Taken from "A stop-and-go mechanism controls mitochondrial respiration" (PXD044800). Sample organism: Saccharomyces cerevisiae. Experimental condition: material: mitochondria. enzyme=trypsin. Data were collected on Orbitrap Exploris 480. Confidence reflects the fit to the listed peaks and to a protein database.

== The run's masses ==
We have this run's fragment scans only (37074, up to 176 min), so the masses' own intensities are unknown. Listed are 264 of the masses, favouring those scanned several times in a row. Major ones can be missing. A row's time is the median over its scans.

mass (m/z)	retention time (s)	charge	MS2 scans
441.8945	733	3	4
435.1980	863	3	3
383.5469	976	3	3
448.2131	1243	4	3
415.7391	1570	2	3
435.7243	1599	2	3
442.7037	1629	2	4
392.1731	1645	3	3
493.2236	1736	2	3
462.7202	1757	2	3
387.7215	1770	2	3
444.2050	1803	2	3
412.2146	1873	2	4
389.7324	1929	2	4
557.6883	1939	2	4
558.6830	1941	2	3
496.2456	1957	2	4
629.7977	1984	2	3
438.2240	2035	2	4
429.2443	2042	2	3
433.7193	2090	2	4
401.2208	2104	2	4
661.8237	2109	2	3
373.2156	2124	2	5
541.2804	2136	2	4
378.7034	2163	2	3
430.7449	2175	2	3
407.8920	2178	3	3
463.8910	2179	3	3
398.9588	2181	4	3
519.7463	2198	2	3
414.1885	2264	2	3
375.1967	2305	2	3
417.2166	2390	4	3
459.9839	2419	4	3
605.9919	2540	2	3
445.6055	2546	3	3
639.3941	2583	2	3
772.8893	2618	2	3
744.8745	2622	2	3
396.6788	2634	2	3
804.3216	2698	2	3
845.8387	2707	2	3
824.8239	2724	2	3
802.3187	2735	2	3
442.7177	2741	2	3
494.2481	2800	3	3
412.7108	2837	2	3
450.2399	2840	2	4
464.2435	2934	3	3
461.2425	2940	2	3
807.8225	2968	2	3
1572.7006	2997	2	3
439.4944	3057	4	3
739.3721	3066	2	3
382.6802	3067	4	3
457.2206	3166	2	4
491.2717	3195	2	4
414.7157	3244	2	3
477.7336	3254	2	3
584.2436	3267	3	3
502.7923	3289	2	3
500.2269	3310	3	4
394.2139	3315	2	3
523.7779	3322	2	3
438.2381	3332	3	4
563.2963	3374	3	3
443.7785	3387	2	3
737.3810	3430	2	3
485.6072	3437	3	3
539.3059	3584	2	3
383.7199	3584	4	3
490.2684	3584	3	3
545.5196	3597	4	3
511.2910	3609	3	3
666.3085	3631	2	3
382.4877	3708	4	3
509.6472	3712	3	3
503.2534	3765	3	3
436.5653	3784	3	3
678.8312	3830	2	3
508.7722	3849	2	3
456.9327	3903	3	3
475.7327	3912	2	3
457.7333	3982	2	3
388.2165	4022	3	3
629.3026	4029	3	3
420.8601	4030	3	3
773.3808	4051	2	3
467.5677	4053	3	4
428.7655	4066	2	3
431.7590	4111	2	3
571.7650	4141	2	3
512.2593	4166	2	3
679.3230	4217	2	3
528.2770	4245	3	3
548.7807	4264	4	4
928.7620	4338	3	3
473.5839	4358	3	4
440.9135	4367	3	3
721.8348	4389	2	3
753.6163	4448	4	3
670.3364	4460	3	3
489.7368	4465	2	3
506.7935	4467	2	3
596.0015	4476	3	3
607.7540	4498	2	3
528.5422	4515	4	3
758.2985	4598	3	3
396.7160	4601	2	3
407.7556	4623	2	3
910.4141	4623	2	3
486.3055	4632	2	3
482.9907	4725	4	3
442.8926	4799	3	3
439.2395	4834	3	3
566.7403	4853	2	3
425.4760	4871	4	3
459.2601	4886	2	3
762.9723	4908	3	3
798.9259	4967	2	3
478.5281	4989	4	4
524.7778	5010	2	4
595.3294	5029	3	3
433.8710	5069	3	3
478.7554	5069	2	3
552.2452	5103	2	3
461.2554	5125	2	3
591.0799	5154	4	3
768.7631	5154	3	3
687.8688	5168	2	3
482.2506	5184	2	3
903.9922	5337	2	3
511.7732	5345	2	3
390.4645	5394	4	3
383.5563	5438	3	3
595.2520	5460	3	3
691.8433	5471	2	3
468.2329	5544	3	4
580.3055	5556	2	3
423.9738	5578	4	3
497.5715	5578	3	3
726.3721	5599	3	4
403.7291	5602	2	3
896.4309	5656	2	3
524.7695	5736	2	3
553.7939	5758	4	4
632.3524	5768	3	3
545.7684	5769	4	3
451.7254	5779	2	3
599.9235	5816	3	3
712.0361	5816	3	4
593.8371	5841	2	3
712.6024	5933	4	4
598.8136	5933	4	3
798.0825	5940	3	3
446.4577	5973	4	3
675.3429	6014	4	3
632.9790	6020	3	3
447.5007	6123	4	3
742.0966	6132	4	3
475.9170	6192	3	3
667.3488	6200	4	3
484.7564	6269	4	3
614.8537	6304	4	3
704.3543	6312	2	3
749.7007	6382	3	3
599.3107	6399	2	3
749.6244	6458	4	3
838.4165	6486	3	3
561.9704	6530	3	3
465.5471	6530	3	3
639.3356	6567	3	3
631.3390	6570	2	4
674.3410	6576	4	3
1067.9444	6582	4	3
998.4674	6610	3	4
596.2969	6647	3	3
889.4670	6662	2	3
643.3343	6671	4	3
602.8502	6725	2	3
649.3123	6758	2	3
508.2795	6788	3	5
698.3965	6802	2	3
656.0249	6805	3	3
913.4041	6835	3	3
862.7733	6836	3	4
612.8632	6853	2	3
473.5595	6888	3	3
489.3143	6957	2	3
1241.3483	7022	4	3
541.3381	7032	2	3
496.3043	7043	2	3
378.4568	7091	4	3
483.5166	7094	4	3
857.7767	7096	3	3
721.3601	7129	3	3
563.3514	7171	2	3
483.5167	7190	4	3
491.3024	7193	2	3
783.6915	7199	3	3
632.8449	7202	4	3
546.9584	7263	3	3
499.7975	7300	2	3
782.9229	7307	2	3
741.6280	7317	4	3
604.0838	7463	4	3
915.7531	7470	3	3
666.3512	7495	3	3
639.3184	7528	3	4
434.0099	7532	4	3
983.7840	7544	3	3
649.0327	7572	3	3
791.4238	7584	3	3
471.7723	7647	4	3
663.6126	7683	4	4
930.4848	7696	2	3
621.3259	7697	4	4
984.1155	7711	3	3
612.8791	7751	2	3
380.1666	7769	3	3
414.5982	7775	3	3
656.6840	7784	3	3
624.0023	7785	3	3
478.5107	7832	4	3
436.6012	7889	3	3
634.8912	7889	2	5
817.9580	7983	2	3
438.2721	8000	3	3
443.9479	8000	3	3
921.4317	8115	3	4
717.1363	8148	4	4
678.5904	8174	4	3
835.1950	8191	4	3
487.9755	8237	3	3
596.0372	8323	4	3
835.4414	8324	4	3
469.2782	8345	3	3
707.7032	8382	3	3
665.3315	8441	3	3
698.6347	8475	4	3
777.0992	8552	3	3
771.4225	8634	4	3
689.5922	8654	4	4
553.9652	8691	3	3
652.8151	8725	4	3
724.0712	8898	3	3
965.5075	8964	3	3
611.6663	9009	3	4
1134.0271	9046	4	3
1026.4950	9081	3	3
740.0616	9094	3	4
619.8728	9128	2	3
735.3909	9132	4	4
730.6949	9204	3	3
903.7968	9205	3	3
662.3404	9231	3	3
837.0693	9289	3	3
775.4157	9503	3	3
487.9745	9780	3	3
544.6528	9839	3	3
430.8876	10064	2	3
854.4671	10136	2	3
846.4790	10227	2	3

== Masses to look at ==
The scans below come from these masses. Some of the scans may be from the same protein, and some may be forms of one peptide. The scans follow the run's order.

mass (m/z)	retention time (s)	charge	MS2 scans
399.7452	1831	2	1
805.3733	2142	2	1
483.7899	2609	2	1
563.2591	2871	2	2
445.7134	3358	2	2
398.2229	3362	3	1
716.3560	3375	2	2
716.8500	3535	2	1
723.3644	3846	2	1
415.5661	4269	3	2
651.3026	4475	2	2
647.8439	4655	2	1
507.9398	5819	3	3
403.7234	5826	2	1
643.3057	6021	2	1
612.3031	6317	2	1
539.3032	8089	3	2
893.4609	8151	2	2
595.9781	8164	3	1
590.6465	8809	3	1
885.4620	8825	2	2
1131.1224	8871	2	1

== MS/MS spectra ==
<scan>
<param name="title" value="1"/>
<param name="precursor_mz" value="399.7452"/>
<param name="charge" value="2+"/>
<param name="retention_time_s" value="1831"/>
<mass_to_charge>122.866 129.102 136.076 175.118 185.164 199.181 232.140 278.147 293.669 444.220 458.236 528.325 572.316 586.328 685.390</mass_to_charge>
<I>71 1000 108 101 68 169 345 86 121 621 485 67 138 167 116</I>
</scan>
Peak assignments: [(175.118, "y(1) +R"), (232.140, "y(2) +G"), (444.220, "y(4) +PD"), (572.316, "y(5) +K"), (685.390, "y(6) +L"), (278.147, "y(5)-NH3(2+)"), (199.181, "a(2)")]
Assignment: LLKPDGR
Match probability: 99%
From: Methyltransferase OMS1, mitochondrial (OMS1, Q06668)

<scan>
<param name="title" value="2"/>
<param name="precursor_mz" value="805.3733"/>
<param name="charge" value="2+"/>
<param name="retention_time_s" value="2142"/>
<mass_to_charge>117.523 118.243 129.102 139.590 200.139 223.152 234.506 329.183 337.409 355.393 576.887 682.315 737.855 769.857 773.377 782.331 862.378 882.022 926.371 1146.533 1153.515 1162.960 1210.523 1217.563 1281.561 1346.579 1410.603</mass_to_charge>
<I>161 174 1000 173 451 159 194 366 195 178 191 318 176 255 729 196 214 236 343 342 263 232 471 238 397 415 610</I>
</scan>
Peak assignments: [(682.315, "y(6)"), (926.371, "y(8) +ED"), (1153.515, "y(10) +NL"), (1210.523, "y(11) +G"), (1281.561, "y(12) +A"), (1410.603, "y(13) +E"), (769.857, "y(14)(2+) +K"), (200.139, "b(2) +AK"), (329.183, "b(3) +E"), (129.102, "y(1)-H2O"), (862.378, "y(8)-CH4SO"), (1146.533, "y(11)-CH4SO"), (1217.563, "y(12)-CH4SO"), (737.855, "y(14)-CH4SO(2+)"), (773.377, "parent-CH4SO(2+)")]
Assignment: AKEAGNLEDSEM(+15.99)TAK
Match probability: 99%
From: Small ribosomal subunit protein mS43 (MRP1, P10662)

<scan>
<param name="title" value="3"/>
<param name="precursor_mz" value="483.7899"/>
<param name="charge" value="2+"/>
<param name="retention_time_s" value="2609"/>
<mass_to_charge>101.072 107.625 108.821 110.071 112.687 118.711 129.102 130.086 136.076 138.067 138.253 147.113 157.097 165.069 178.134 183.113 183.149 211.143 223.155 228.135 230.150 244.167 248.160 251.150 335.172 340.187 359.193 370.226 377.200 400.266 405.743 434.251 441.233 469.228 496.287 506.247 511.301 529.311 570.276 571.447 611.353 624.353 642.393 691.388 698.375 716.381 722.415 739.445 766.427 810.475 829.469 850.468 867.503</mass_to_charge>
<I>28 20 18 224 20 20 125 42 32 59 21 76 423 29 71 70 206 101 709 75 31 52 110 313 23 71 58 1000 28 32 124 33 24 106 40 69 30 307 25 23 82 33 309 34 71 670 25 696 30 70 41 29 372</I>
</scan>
Peak assignments: none made
Assignment: no reliable match

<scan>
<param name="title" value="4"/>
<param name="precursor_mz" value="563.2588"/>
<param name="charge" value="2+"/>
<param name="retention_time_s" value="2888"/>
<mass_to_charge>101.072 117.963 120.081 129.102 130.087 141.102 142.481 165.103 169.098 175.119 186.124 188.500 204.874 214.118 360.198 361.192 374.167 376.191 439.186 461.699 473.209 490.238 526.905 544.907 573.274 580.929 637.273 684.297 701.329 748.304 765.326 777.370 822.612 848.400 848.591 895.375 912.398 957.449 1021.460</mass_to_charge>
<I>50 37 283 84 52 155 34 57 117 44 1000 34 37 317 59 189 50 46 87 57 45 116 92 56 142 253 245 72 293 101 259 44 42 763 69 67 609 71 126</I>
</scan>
Peak assignments: [(175.119, "y(1) +R"), (376.191, "y(3) +SN"), (490.238, "y(4) +N"), (637.273, "y(5) +M(+15.99)"), (765.326, "y(6) +Q"), (912.398, "y(7) +F"), (214.118, "b(2) +NV"), (473.209, "y(4)-NH3"), (573.274, "y(5)-CH4SO"), (701.329, "y(6)-CH4SO"), (748.304, "y(6)-NH3"), (374.167, "y(6)-H2O(2+)"), (848.400, "y(7)-CH4SO"), (895.375, "y(7)-NH3"), (186.124, "a(2)"), (101.072, "imm. Q"), (120.081, "imm. F")]
Assignment: NVFQM(+15.99)NSNR
Match probability: 99%
From: Methyltransferase OMS1, mitochondrial (OMS1, Q06668)

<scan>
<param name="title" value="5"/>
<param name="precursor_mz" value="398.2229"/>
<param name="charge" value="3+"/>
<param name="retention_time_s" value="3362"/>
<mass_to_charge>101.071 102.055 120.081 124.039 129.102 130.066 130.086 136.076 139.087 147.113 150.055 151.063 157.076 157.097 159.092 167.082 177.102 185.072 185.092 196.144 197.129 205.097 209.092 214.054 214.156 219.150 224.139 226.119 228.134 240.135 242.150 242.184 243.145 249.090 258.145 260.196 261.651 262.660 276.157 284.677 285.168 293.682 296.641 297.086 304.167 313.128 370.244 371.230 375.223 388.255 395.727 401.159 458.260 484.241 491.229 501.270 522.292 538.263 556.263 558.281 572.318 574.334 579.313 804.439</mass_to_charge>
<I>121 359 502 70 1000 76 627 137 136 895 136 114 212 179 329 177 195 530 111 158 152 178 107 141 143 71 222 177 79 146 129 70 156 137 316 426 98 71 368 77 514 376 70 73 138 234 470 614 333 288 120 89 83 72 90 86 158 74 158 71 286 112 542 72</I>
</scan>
Peak assignments: [(147.113, "y(1) +K"), (276.157, "y(2) +E"), (375.223, "y(3) +V"), (522.292, "y(4) +F"), (261.651, "y(4)(2+)"), (579.313, "y(5) +G"), (129.102, "b(2)(2+) +KK"), (501.270, "b(4) +DE"), (130.086, "y(1)-NH3"), (258.145, "y(2)-H2O"), (130.066, "y(2)-NH3(2+)"), (484.241, "b(4)-NH3"), (304.167, "internal-GFV"), (102.055, "imm. E"), (120.081, "imm. F")]
Assignment: KKDELGFVEK
Match probability: 99%
From: Methyltransferase OMS1, mitochondrial (OMS1, Q06668)

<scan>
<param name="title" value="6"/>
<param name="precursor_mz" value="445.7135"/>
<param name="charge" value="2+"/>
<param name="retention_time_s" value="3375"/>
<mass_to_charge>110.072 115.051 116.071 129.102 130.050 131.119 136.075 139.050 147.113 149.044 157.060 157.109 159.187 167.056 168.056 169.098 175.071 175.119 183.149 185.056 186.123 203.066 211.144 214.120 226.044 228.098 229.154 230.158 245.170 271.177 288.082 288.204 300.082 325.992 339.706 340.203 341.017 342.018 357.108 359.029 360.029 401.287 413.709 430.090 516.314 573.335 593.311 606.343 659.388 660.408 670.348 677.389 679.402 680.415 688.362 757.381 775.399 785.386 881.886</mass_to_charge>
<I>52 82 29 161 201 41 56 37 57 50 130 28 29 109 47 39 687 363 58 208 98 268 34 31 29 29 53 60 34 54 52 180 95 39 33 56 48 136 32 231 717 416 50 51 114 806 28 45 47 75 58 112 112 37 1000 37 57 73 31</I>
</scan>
Peak assignments: [(175.119, "y(1) +R"), (288.204, "y(2) +L"), (401.287, "y(3) +I"), (516.314, "y(4) +D"), (573.335, "y(5) +G"), (688.362, "y(6) +D"), (775.399, "y(7) +S"), (203.066, "b(2) +DS"), (157.109, "y(1)-H2O"), (271.177, "y(2)-NH3"), (670.348, "y(6)-H2O"), (757.381, "y(7)-H2O"), (185.056, "b(2)-H2O"), (300.082, "b(3)-H2O"), (357.108, "b(4)-H2O"), (175.071, "a(2)"), (288.082, "internal-DGD")]
Assignment: DSDGDILR
Match probability: 99%
From: Large ribosomal subunit protein mL43 (MRPL51, Q06090)

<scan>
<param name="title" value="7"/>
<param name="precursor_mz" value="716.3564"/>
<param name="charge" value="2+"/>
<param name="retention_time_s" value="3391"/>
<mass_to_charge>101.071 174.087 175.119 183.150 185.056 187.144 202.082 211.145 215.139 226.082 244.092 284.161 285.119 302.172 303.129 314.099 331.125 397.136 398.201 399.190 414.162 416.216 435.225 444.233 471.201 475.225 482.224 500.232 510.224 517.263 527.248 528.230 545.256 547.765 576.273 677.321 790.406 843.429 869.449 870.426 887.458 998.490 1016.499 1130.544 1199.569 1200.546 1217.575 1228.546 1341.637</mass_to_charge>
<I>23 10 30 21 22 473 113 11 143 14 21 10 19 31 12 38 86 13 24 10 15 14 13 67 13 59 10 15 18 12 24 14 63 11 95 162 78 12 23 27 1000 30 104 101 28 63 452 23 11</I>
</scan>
Peak assignments: [(175.119, "y(1) +R"), (475.225, "y(4) +GNE"), (576.273, "y(5) +T"), (677.321, "y(6) +T"), (790.406, "y(7) +L"), (887.458, "y(8) +P"), (444.233, "y(8)(2+)"), (1016.499, "y(9) +E"), (1130.544, "y(10) +N"), (1217.575, "y(11) +S"), (215.139, "b(2) +TI"), (302.172, "b(3) +S"), (416.216, "b(4) +N"), (545.256, "b(5) +E"), (869.449, "y(8)-H2O"), (870.426, "y(8)-NH3"), (435.225, "y(8)-H2O(2+)"), (998.490, "y(9)-H2O"), (1199.569, "y(11)-H2O"), (1200.546, "y(11)-NH3"), (284.161, "b(3)-H2O"), (398.201, "b(4)-H2O"), (399.190, "b(4)-NH3"), (527.248, "b(5)-H2O"), (528.230, "b(5)-NH3"), (187.144, "a(2)"), (517.263, "a(5)"), (174.087, "internal-SN-CO"), (183.150, "internal-PL-CO"), (202.082, "internal-SN"), (211.145, "internal-PL"), (226.082, "internal-NE-H2O"), (244.092, "internal-NE"), (331.125, "internal-SNE")]
Assignment: TISNEPLTTGNER
Match probability: 99%
From: Small ribosomal subunit protein mS43 (MRP1, P10662)

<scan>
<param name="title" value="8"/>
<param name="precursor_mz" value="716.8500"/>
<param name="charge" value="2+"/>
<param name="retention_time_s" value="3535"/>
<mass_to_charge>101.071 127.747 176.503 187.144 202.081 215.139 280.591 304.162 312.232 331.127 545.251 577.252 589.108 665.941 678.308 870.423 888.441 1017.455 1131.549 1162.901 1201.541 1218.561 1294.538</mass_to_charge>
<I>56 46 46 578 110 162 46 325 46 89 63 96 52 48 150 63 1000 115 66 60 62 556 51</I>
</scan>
Against scan 7, this peptide measures about 0.99 Da heavier. The peaks in common include scan 7's b(2) and b(5). Shifted by that mass: that scan's y(5) to 577.252, y(6) to 678.308, y(8) to 888.441, y(11) to 1218.561.
Peak assignments: [(304.162, "y(2) +ER"), (577.252, "y(5) +TGN(+0.98)"), (678.308, "y(6) +T"), (888.441, "y(8) +PL"), (1218.561, "y(11) +SNE"), (215.139, "b(2) +TI"), (545.251, "b(5) +SNE"), (870.423, "y(8)-H2O"), (1201.541, "y(11)-NH3"), (187.144, "a(2)"), (202.081, "internal-SN"), (331.127, "internal-SNE")]
Assignment: TISNEPLTTGN(+0.98)ER
Match probability: 98%
From: Small ribosomal subunit protein mS43 (MRP1, P10662)

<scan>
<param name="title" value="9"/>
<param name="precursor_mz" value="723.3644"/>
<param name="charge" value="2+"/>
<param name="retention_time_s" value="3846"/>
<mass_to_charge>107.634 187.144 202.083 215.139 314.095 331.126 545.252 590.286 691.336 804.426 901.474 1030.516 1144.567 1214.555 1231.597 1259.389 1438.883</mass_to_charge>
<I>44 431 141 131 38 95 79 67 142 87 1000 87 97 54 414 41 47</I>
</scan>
Relative to scan 7, this peptide measures about 14.02 Da heavier. Shared peaks include that scan's b(2) and b(5). Moved by the same mass: scan 7's y(5) to 590.286, y(6) to 691.336, y(7) to 804.426, y(8) to 901.474, y(9) to 1030.516.
Peak assignments: [(590.286, "y(5)"), (691.336, "y(6) +T"), (804.426, "y(7) +L"), (901.474, "y(8) +P"), (1030.516, "y(9) +E"), (1144.567, "y(10) +N"), (1231.597, "y(11) +S"), (215.139, "b(2) +TI"), (545.252, "b(5) +SNE"), (1214.555, "y(11)-NH3"), (187.144, "a(2)"), (202.083, "internal-SN"), (331.126, "internal-SNE")]
Assignment: TISNEPLTTGNE(+14.02)R
Match probability: 80%
From: Small ribosomal subunit protein mS43 (MRP1, P10662), if the peptide is right

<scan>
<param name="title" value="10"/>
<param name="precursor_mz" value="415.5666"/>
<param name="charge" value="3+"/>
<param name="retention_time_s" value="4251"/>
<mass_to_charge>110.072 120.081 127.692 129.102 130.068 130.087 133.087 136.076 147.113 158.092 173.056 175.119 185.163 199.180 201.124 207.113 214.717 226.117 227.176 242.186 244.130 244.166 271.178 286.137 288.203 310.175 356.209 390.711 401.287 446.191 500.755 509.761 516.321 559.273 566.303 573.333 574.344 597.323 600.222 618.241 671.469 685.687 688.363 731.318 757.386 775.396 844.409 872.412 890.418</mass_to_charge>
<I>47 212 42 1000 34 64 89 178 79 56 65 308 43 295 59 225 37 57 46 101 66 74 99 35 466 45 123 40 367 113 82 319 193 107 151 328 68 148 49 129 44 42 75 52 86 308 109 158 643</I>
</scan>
Compared with scan 6, the neutral mass is about 354.27 Da heavier. Recurring here: that scan's y(1), y(2), y(3), y(4), y(5), y(6) and y(7).
Peak assignments: [(175.119, "y(1) +R"), (288.203, "y(2) +L"), (401.287, "y(3) +I"), (516.321, "y(4) +D"), (573.333, "y(5) +G"), (688.363, "y(6) +D"), (775.396, "y(7) +S"), (890.418, "y(8) +D"), (509.761, "y(9)(2+) +K"), (566.303, "y(10)(2+) +L"), (227.176, "b(2) +LL"), (844.409, "b(8)"), (158.092, "y(1)-NH3"), (271.178, "y(2)-NH3"), (757.386, "y(7)-H2O"), (872.412, "y(8)-H2O"), (500.755, "y(9)-H2O(2+)"), (199.180, "a(2)"), (173.056, "internal-DG"), (242.186, "internal-LK"), (244.130, "internal-KD"), (286.137, "internal-GDI"), (446.191, "internal-KDSD")]
Assignment: LLKDSDGDILR
Match probability: 99%
From: Large ribosomal subunit protein mL43 (MRPL51, Q06090)

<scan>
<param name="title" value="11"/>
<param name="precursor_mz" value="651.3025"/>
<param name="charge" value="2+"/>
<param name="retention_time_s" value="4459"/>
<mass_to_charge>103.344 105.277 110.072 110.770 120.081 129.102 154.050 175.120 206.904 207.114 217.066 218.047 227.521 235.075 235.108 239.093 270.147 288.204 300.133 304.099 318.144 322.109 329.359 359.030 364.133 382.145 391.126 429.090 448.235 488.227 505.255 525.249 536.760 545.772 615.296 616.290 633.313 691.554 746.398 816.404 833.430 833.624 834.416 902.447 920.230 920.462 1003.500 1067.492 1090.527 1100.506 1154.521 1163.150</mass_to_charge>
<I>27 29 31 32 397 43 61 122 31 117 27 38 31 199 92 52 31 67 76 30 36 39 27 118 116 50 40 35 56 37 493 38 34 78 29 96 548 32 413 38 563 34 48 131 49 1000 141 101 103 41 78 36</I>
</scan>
Peak assignments: [(175.120, "y(1) +R"), (288.204, "y(2) +I"), (448.235, "y(3) +C(+57.02)"), (505.255, "y(4) +G"), (633.313, "y(5) +Q"), (746.398, "y(6) +L"), (833.430, "y(7) +S"), (920.462, "y(8) +S"), (1067.492, "y(9) +M(+15.99)"), (1154.521, "y(10) +S"), (235.108, "b(2) +FS"), (382.145, "b(3) +M(+15.99)"), (488.227, "y(4)-NH3"), (616.290, "y(5)-NH3"), (816.404, "y(7)-NH3"), (902.447, "y(8)-H2O"), (1003.500, "y(9)-CH4SO"), (525.249, "y(9)-H2O(2+)"), (1090.527, "y(10)-CH4SO"), (318.144, "b(3)-CH4SO"), (364.133, "b(3)-H2O"), (207.114, "a(2)"), (217.066, "internal-SM(+15.99)-H2O"), (235.075, "internal-SM(+15.99)"), (304.099, "internal-SM(+15.99)S-H2O"), (322.109, "internal-SM(+15.99)S"), (120.081, "imm. F")]
Assignment: FSM(+15.99)SSLQGC(+57.02)IR
Match probability: 99%
From: Small ribosomal subunit protein mS43 (MRP1, P10662)

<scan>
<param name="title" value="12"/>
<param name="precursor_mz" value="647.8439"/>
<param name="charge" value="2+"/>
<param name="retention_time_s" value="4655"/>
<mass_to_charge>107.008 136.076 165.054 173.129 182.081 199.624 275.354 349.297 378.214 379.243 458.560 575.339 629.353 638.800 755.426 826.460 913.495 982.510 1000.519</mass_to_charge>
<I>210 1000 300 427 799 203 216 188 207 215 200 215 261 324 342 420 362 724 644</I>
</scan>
Peak assignments: [(182.081, "y(1) +Y"), (379.243, "b(3) +KHI"), (755.426, "b(6) +VNY"), (378.214, "b(6)(2+)"), (826.460, "b(7) +A"), (913.495, "b(8) +S"), (1000.519, "b(9) +S"), (575.339, "b(5)-NH3"), (982.510, "b(9)-H2O"), (136.076, "imm. Y")]
Assignment: KHIVNYASSLY
Match probability: 99%
From: Small ribosomal subunit protein mS43 (MRP1, P10662)

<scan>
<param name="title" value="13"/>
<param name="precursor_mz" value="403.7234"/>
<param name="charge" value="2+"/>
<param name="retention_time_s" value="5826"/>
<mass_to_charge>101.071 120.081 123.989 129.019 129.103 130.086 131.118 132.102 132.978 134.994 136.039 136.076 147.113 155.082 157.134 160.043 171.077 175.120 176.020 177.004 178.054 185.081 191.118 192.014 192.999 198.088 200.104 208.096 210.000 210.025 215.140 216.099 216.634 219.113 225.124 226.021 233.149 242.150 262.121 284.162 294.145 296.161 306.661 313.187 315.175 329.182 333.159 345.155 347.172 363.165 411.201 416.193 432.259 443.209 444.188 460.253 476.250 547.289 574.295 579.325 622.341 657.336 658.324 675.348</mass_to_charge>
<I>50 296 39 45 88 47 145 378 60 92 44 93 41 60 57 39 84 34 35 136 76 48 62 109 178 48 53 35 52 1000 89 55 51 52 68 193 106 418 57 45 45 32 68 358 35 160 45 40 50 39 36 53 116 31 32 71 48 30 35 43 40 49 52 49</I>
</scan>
Peak assignments: [(132.102, "y(1) +L"), (233.149, "y(2) +T"), (242.150, "b(2) +IQ"), (313.187, "b(3) +A"), (460.253, "b(4) +F"), (574.295, "b(5) +N"), (675.348, "b(6) +T"), (215.140, "y(2)-H2O"), (329.182, "y(3)-H2O"), (476.250, "y(4)-H2O"), (547.289, "y(5)-H2O"), (225.124, "b(2)-NH3"), (296.161, "b(3)-NH3"), (657.336, "b(6)-H2O"), (658.324, "b(6)-NH3"), (432.259, "a(4)"), (345.155, "internal-FNT-H2O"), (347.172, "internal-QAF"), (363.165, "internal-FNT"), (101.071, "imm. Q"), (120.081, "imm. F")]
Assignment: IQAFNTL
Match probability: 95%
From: Small ribosomal subunit protein mS43 (MRP1, P10662) (or a close relative)

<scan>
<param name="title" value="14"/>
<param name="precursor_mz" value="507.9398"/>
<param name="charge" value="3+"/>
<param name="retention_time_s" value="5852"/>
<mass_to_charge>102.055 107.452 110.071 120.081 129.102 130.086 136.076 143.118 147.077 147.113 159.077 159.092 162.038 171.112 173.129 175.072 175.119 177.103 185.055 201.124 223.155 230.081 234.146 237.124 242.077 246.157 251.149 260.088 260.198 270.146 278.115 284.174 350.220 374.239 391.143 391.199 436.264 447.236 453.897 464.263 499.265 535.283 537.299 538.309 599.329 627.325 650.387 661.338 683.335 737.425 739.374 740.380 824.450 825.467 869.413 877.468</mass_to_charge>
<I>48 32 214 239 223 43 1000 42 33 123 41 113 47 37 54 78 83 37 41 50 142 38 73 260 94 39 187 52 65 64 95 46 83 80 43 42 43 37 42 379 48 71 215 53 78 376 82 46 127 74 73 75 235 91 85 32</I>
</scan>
Peak assignments: [(147.113, "y(1) +K"), (260.198, "y(2) +L"), (374.239, "y(3) +N"), (537.299, "y(4) +Y"), (650.387, "y(5) +L"), (737.425, "y(6) +S"), (824.450, "y(7) +S"), (251.149, "b(2) +HI"), (350.220, "b(3) +V"), (464.263, "b(4) +N"), (627.325, "b(5) +Y"), (129.102, "y(1)-H2O"), (130.086, "y(1)-NH3"), (877.468, "y(8)-H2O"), (447.236, "b(4)-NH3"), (223.155, "a(2)"), (436.264, "a(4)"), (599.329, "a(5)"), (147.077, "internal-SS-CO"), (159.077, "internal-AS"), (173.129, "internal-SL-CO"), (175.072, "internal-SS"), (201.124, "internal-SL"), (278.115, "internal-NY"), (391.199, "internal-LYN"), (110.071, "imm. H"), (136.076, "imm. Y")]
Assignment: HIVNYASSLYNLK
Match probability: 99%
From: Small ribosomal subunit protein mS43 (MRP1, P10662)

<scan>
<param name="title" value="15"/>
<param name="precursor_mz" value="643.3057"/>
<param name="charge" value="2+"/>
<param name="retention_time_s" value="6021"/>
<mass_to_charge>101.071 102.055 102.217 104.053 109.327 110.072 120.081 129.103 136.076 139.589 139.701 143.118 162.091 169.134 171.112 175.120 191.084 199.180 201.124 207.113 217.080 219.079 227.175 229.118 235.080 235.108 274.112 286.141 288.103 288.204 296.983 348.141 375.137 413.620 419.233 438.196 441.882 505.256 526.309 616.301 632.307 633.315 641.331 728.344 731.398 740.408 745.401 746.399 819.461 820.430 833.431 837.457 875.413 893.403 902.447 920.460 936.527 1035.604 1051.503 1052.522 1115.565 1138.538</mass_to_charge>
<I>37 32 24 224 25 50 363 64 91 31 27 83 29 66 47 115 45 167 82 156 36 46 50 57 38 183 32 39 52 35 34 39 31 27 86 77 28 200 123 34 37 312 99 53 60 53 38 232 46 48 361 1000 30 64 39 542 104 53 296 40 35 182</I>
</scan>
Against scan 11, this peptide measures about 15.99 Da lighter. Recurring here: scan 11's b(2), y(1), y(2), y(4), y(5), y(6), y(7) and y(8). Shifted by that mass: that scan's y(9) to 1051.503, y(10) to 1138.538.
Peak assignments: [(175.120, "y(1) +R"), (288.204, "y(2) +I"), (505.256, "y(4) +GC(+57.02)"), (633.315, "y(5) +Q"), (746.399, "y(6) +L"), (833.431, "y(7) +S"), (920.460, "y(8) +S"), (1051.503, "y(9) +M"), (1138.538, "y(10) +S"), (235.108, "b(2) +FS"), (902.447, "y(8)-H2O"), (348.141, "b(3)-H2O"), (207.113, "a(2)"), (191.084, "internal-SM-CO"), (201.124, "internal-SL"), (219.079, "internal-SM"), (101.071, "imm. Q"), (104.053, "imm. M"), (120.081, "imm. F")]
Assignment: FSMSSLQGC(+57.02)IR
Match probability: 99%
From: Small ribosomal subunit protein mS43 (MRP1, P10662)
Likely interfering peptide: LLDTDTSM(+15.99)VVPVDTHIR (3+, m/z 643.33): b(2) 227.175, y(4) 526.309, y(6) 740.408, y(7) 837.457, y(8) 936.527

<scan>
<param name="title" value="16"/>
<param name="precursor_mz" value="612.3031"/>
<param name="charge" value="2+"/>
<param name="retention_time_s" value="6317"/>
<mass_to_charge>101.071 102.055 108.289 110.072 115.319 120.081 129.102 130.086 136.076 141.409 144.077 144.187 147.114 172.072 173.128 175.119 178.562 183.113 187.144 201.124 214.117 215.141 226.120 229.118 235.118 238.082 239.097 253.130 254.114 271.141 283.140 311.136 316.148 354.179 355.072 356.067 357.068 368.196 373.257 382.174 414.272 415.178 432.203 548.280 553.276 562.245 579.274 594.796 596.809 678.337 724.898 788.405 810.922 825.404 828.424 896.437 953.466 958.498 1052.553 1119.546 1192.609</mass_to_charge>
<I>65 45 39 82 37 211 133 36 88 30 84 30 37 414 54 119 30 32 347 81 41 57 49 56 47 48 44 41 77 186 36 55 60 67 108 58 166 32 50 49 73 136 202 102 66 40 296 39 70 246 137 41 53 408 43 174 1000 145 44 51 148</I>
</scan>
Peak assignments: [(175.119, "y(1) +R"), (432.203, "y(3) +PC(+57.02)"), (579.274, "y(4) +F"), (678.337, "y(5) +V"), (825.404, "y(6) +F"), (896.437, "y(7) +A"), (953.466, "y(8) +G"), (1052.553, "y(9) +V"), (172.072, "b(2) +NG"), (271.141, "b(3) +V"), (415.178, "y(3)-NH3"), (562.245, "y(4)-NH3"), (253.130, "b(3)-H2O"), (254.114, "b(3)-NH3"), (311.136, "b(4)-NH3"), (382.174, "b(5)-NH3"), (144.077, "a(2)"), (214.117, "internal-GVG"), (120.081, "imm. F")]
Assignment: NGVGAFVFPC(+57.02)R
Match probability: 99%
From: Large ribosomal subunit protein mL43 (MRPL51, Q06090)

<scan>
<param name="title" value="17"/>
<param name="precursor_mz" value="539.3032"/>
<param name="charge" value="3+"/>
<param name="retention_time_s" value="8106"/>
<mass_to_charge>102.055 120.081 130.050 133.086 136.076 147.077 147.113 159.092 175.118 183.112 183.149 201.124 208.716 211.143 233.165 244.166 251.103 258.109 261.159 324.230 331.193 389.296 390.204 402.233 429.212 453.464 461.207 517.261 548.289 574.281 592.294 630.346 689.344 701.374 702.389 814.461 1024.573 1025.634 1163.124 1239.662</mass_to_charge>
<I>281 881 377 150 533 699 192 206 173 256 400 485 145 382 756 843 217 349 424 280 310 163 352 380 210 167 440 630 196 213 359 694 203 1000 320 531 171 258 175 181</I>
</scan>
Peak assignments: [(147.113, "y(1) +K"), (244.166, "y(2) +P"), (331.193, "y(3) +S"), (402.233, "y(4) +A"), (517.261, "y(5) +D"), (630.346, "y(6) +I"), (701.374, "y(7) +A"), (814.461, "y(8) +L"), (592.294, "b(5)"), (689.344, "b(6) +P"), (461.207, "b(4)-H2O"), (574.281, "b(5)-H2O"), (102.055, "a(1)"), (201.124, "a(2)"), (183.149, "internal-IP-CO"), (211.143, "internal-IP"), (251.103, "internal-SY"), (136.076, "imm. Y")]
Assignment: EVSYIPLLAIDASPK
Match probability: 99%
From: Small ribosomal subunit protein mS43 (MRP1, P10662)

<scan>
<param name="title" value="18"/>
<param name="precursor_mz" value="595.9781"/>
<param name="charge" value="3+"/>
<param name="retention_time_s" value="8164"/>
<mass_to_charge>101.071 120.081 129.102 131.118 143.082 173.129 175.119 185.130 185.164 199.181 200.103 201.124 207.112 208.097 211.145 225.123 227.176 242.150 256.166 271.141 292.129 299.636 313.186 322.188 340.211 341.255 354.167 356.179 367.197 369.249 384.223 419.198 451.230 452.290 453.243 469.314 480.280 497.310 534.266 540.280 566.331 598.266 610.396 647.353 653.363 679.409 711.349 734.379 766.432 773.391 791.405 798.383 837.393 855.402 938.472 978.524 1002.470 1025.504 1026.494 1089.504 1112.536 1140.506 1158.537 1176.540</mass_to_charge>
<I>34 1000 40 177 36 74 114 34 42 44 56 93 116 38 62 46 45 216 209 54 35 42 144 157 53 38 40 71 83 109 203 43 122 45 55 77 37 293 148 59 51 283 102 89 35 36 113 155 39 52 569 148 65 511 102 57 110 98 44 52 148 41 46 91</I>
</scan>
Peak assignments: [(175.119, "y(1) +R"), (322.188, "y(2) +F"), (451.230, "y(3) +E"), (598.266, "y(4) +M(+15.99)"), (299.636, "y(4)(2+)"), (711.349, "y(5) +L"), (356.179, "y(5)(2+)"), (798.383, "y(6) +S"), (855.402, "y(7) +G"), (1002.470, "y(8) +F"), (1089.504, "y(9) +S"), (1176.540, "y(10) +S"), (242.150, "b(2) +LQ"), (313.186, "b(3) +A"), (384.223, "b(4) +A"), (497.310, "b(5) +L"), (610.396, "b(6) +I"), (534.266, "y(4)-CH4SO"), (647.353, "y(5)-CH4SO"), (734.379, "y(6)-CH4SO"), (791.405, "y(7)-CH4SO"), (837.393, "y(7)-H2O"), (419.198, "y(7)-H2O(2+)"), (938.472, "y(8)-CH4SO"), (1025.504, "y(9)-CH4SO"), (1112.536, "y(10)-CH4SO"), (1158.537, "y(10)-H2O"), (225.123, "b(2)-NH3"), (367.197, "b(4)-NH3"), (480.280, "b(5)-NH3"), (679.409, "b(7)-H2O"), (469.314, "a(5)"), (143.082, "internal-AA"), (173.129, "internal-IS-CO"), (185.130, "internal-AL"), (199.181, "internal-LI-CO"), (200.103, "internal-QA"), (201.124, "internal-IS"), (227.176, "internal-LI"), (256.166, "internal-AAL"), (271.141, "internal-QAA"), (292.129, "internal-SFG"), (369.249, "internal-AALI"), (101.071, "imm. Q"), (120.081, "imm. F")]
Assignment: LQAALISSFGSLM(+15.99)EFR
Match probability: 99%
From: Small ribosomal subunit protein mS43 (MRP1, P10662)

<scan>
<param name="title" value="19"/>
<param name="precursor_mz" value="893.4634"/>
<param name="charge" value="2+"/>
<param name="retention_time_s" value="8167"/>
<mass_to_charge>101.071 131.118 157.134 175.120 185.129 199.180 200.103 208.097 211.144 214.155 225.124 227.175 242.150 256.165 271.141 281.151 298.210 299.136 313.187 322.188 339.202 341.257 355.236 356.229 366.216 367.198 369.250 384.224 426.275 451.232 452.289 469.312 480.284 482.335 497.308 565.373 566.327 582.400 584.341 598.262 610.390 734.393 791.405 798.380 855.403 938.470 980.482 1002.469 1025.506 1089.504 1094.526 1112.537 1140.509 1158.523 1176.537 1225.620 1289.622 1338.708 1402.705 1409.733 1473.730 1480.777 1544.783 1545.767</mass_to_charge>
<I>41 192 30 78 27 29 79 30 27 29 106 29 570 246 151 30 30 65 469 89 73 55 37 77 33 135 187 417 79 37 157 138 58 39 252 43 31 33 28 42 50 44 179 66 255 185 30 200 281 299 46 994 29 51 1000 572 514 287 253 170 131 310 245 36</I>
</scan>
Same neutral mass as scan 18, at another charge and at about the same time. Recurring here: scan 18's y(2), y(3), y(4), y(6), y(7), y(8), y(9) and y(10).
Peak assignments: [(175.120, "y(1) +R"), (322.188, "y(2) +F"), (451.232, "y(3) +E"), (598.262, "y(4) +M(+15.99)"), (798.380, "y(6) +SL"), (855.403, "y(7) +G"), (1002.469, "y(8) +F"), (1089.504, "y(9) +S"), (1176.537, "y(10) +S"), (1289.622, "y(11) +I"), (1402.705, "y(12) +L"), (1473.730, "y(13) +A"), (1544.783, "y(14) +A"), (242.150, "b(2) +LQ"), (313.187, "b(3) +A"), (384.224, "b(4) +A"), (497.308, "b(5) +L"), (610.390, "b(6) +I"), (791.405, "y(7)-CH4SO"), (938.470, "y(8)-CH4SO"), (1025.506, "y(9)-CH4SO"), (1112.537, "y(10)-CH4SO"), (1158.523, "y(10)-H2O"), (1225.620, "y(11)-CH4SO"), (1338.708, "y(12)-CH4SO"), (1480.777, "y(14)-CH4SO"), (225.124, "b(2)-NH3"), (366.216, "b(4)-H2O"), (367.198, "b(4)-NH3"), (480.284, "b(5)-NH3"), (214.155, "a(2)"), (356.229, "a(4)"), (469.312, "a(5)"), (582.400, "a(6)"), (157.134, "internal-AL-CO"), (185.129, "internal-AL"), (199.180, "internal-LI-CO"), (200.103, "internal-QA"), (227.175, "internal-LI"), (256.165, "internal-AAL"), (271.141, "internal-QAA"), (369.250, "internal-AALI"), (101.071, "imm. Q")]
Assignment: LQAALISSFGSLM(+15.99)EFR
Match probability: 99%
From: Small ribosomal subunit protein mS43 (MRP1, P10662)

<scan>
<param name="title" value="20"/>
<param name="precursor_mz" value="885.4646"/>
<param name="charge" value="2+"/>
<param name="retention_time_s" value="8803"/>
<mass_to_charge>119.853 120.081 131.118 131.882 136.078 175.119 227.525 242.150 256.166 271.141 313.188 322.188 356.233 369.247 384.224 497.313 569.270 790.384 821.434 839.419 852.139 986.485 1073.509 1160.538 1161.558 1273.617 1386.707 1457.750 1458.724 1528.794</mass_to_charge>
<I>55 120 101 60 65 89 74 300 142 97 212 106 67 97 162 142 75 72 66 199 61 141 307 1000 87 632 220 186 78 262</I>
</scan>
Against scan 19, the neutral mass is about 16.00 Da lighter. Shared peaks include that scan's b(2), b(3), b(4), b(5), y(1) and y(2). Moved by the same mass: that scan's y(7) to 839.419, y(8) to 986.485, y(9) to 1073.509, y(10) to 1160.538, y(11) to 1273.617.
Peak assignments: [(175.119, "y(1) +R"), (322.188, "y(2) +F"), (839.419, "y(7)"), (986.485, "y(8) +F"), (1073.509, "y(9) +S"), (1160.538, "y(10) +S"), (1273.617, "y(11) +I"), (1386.707, "y(12) +L"), (1457.750, "y(13) +A"), (1528.794, "y(14) +A"), (242.150, "b(2) +LQ"), (313.188, "b(3) +A"), (384.224, "b(4) +A"), (497.313, "b(5) +L"), (356.233, "a(4)"), (256.166, "internal-AAL"), (271.141, "internal-QAA"), (369.247, "internal-AALI"), (120.081, "imm. F")]
Assignment: LQAALISSFGSLMEFR
Match probability: 99%
From: Small ribosomal subunit protein mS43 (MRP1, P10662)

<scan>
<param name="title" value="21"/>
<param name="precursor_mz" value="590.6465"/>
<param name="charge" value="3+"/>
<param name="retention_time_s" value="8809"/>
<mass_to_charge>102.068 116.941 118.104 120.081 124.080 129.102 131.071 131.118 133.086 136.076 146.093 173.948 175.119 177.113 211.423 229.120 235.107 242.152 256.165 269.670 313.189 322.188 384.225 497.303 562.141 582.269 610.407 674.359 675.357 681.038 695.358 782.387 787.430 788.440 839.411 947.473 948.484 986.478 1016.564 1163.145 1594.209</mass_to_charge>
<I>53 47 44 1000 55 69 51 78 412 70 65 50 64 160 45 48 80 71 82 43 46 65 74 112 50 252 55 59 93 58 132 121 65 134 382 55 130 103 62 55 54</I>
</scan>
Same neutral mass as scan 20, in a different charge state and at about the same time. Recurring here: that scan's b(2), b(3), b(4), b(5), y(1), y(2), y(7) and y(8).
Peak assignments: [(175.119, "y(1) +R"), (322.188, "y(2) +F"), (582.269, "y(4) +ME"), (695.358, "y(5) +L"), (782.387, "y(6) +S"), (839.411, "y(7) +G"), (986.478, "y(8) +F"), (242.152, "b(2) +LQ"), (313.189, "b(3) +A"), (384.225, "b(4) +A"), (497.303, "b(5) +L"), (235.107, "internal-SF"), (256.165, "internal-AAL"), (120.081, "imm. F")]
Assignment: LQAALISSFGSLMEFR
Match probability: 99%
From: Small ribosomal subunit protein mS43 (MRP1, P10662)

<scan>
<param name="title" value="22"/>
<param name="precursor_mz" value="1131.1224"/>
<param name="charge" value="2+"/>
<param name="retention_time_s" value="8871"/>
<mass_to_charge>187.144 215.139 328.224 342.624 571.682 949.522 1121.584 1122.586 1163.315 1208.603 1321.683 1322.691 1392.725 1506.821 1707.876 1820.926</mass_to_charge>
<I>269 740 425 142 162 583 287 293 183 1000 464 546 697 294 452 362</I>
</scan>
Peak assignments: [(949.522, "y(8)"), (1121.584, "y(10) +GD"), (1208.603, "y(11) +S"), (1321.683, "y(12) +I"), (1392.725, "y(13) +A"), (1820.926, "y(17)"), (215.139, "b(2) +TL"), (328.224, "b(3) +L"), (187.144, "a(2)"), (1122.586, "y(10) iso1"), (1322.691, "y(12) iso1")]
Assignment: TLLINSNLAISGDGFTWLVAR
Match probability: 90%
From: Small ribosomal subunit protein mS43 (MRP1, P10662)

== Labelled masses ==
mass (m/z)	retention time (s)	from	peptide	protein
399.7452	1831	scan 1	LLKPDGR	OMS1
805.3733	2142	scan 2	AKEAGNLEDSEM(+15.99)TAK	MRP1
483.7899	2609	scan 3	unlabelled	-
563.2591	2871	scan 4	NVFQM(+15.99)NSNR	OMS1
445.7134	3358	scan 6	DSDGDILR	MRPL51
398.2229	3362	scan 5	KKDELGFVEK	OMS1
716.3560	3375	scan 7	TISNEPLTTGNER	MRP1
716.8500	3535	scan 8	TISNEPLTTGN(+0.98)ER	MRP1
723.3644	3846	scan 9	TISNEPLTTGNE(+14.02)R (uncertain)	MRP1, if the peptide is right
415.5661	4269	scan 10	LLKDSDGDILR	MRPL51
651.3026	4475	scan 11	FSM(+15.99)SSLQGC(+57.02)IR	MRP1
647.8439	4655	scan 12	KHIVNYASSLY	MRP1
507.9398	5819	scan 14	HIVNYASSLYNLK	MRP1
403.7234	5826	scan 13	IQAFNTL	MRP1 (or a close relative)
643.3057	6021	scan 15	FSMSSLQGC(+57.02)IR	MRP1
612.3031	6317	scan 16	NGVGAFVFPC(+57.02)R	MRPL51
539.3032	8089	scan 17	EVSYIPLLAIDASPK	MRP1
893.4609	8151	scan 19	LQAALISSFGSLM(+15.99)EFR	MRP1
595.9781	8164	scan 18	LQAALISSFGSLM(+15.99)EFR	MRP1
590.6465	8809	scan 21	LQAALISSFGSLMEFR	MRP1
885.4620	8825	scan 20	LQAALISSFGSLMEFR	MRP1
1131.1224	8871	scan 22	TLLINSNLAISGDGFTWLVAR	MRP1

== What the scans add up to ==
- Scans 1, 4 and 5: 3 peptides of Methyltransferase OMS1, mitochondrial (OMS1, Q06668). These scans cover residues 55-63, 350-356 and 428-437 of its 471 residues.
- Scans 2, 7, 8, 11, 12, 13, 14, 15, 17, 18, 19, 20, 21 and 22: 9 peptides of Small ribosomal subunit protein mS43 (MRP1, P10662). These scans cover residues 78-102, 125-174, 231-245, 264-278 and 315-321 of its 321 residues. 1 of the peptides could also come from a close relative. Scan 9 may belong here too.
- Scans 6, 10 and 16: 3 peptides of Large ribosomal subunit protein mL43 (MRPL51, Q06090). These scans cover residues 14-24 and 100-110 of its 140 residues.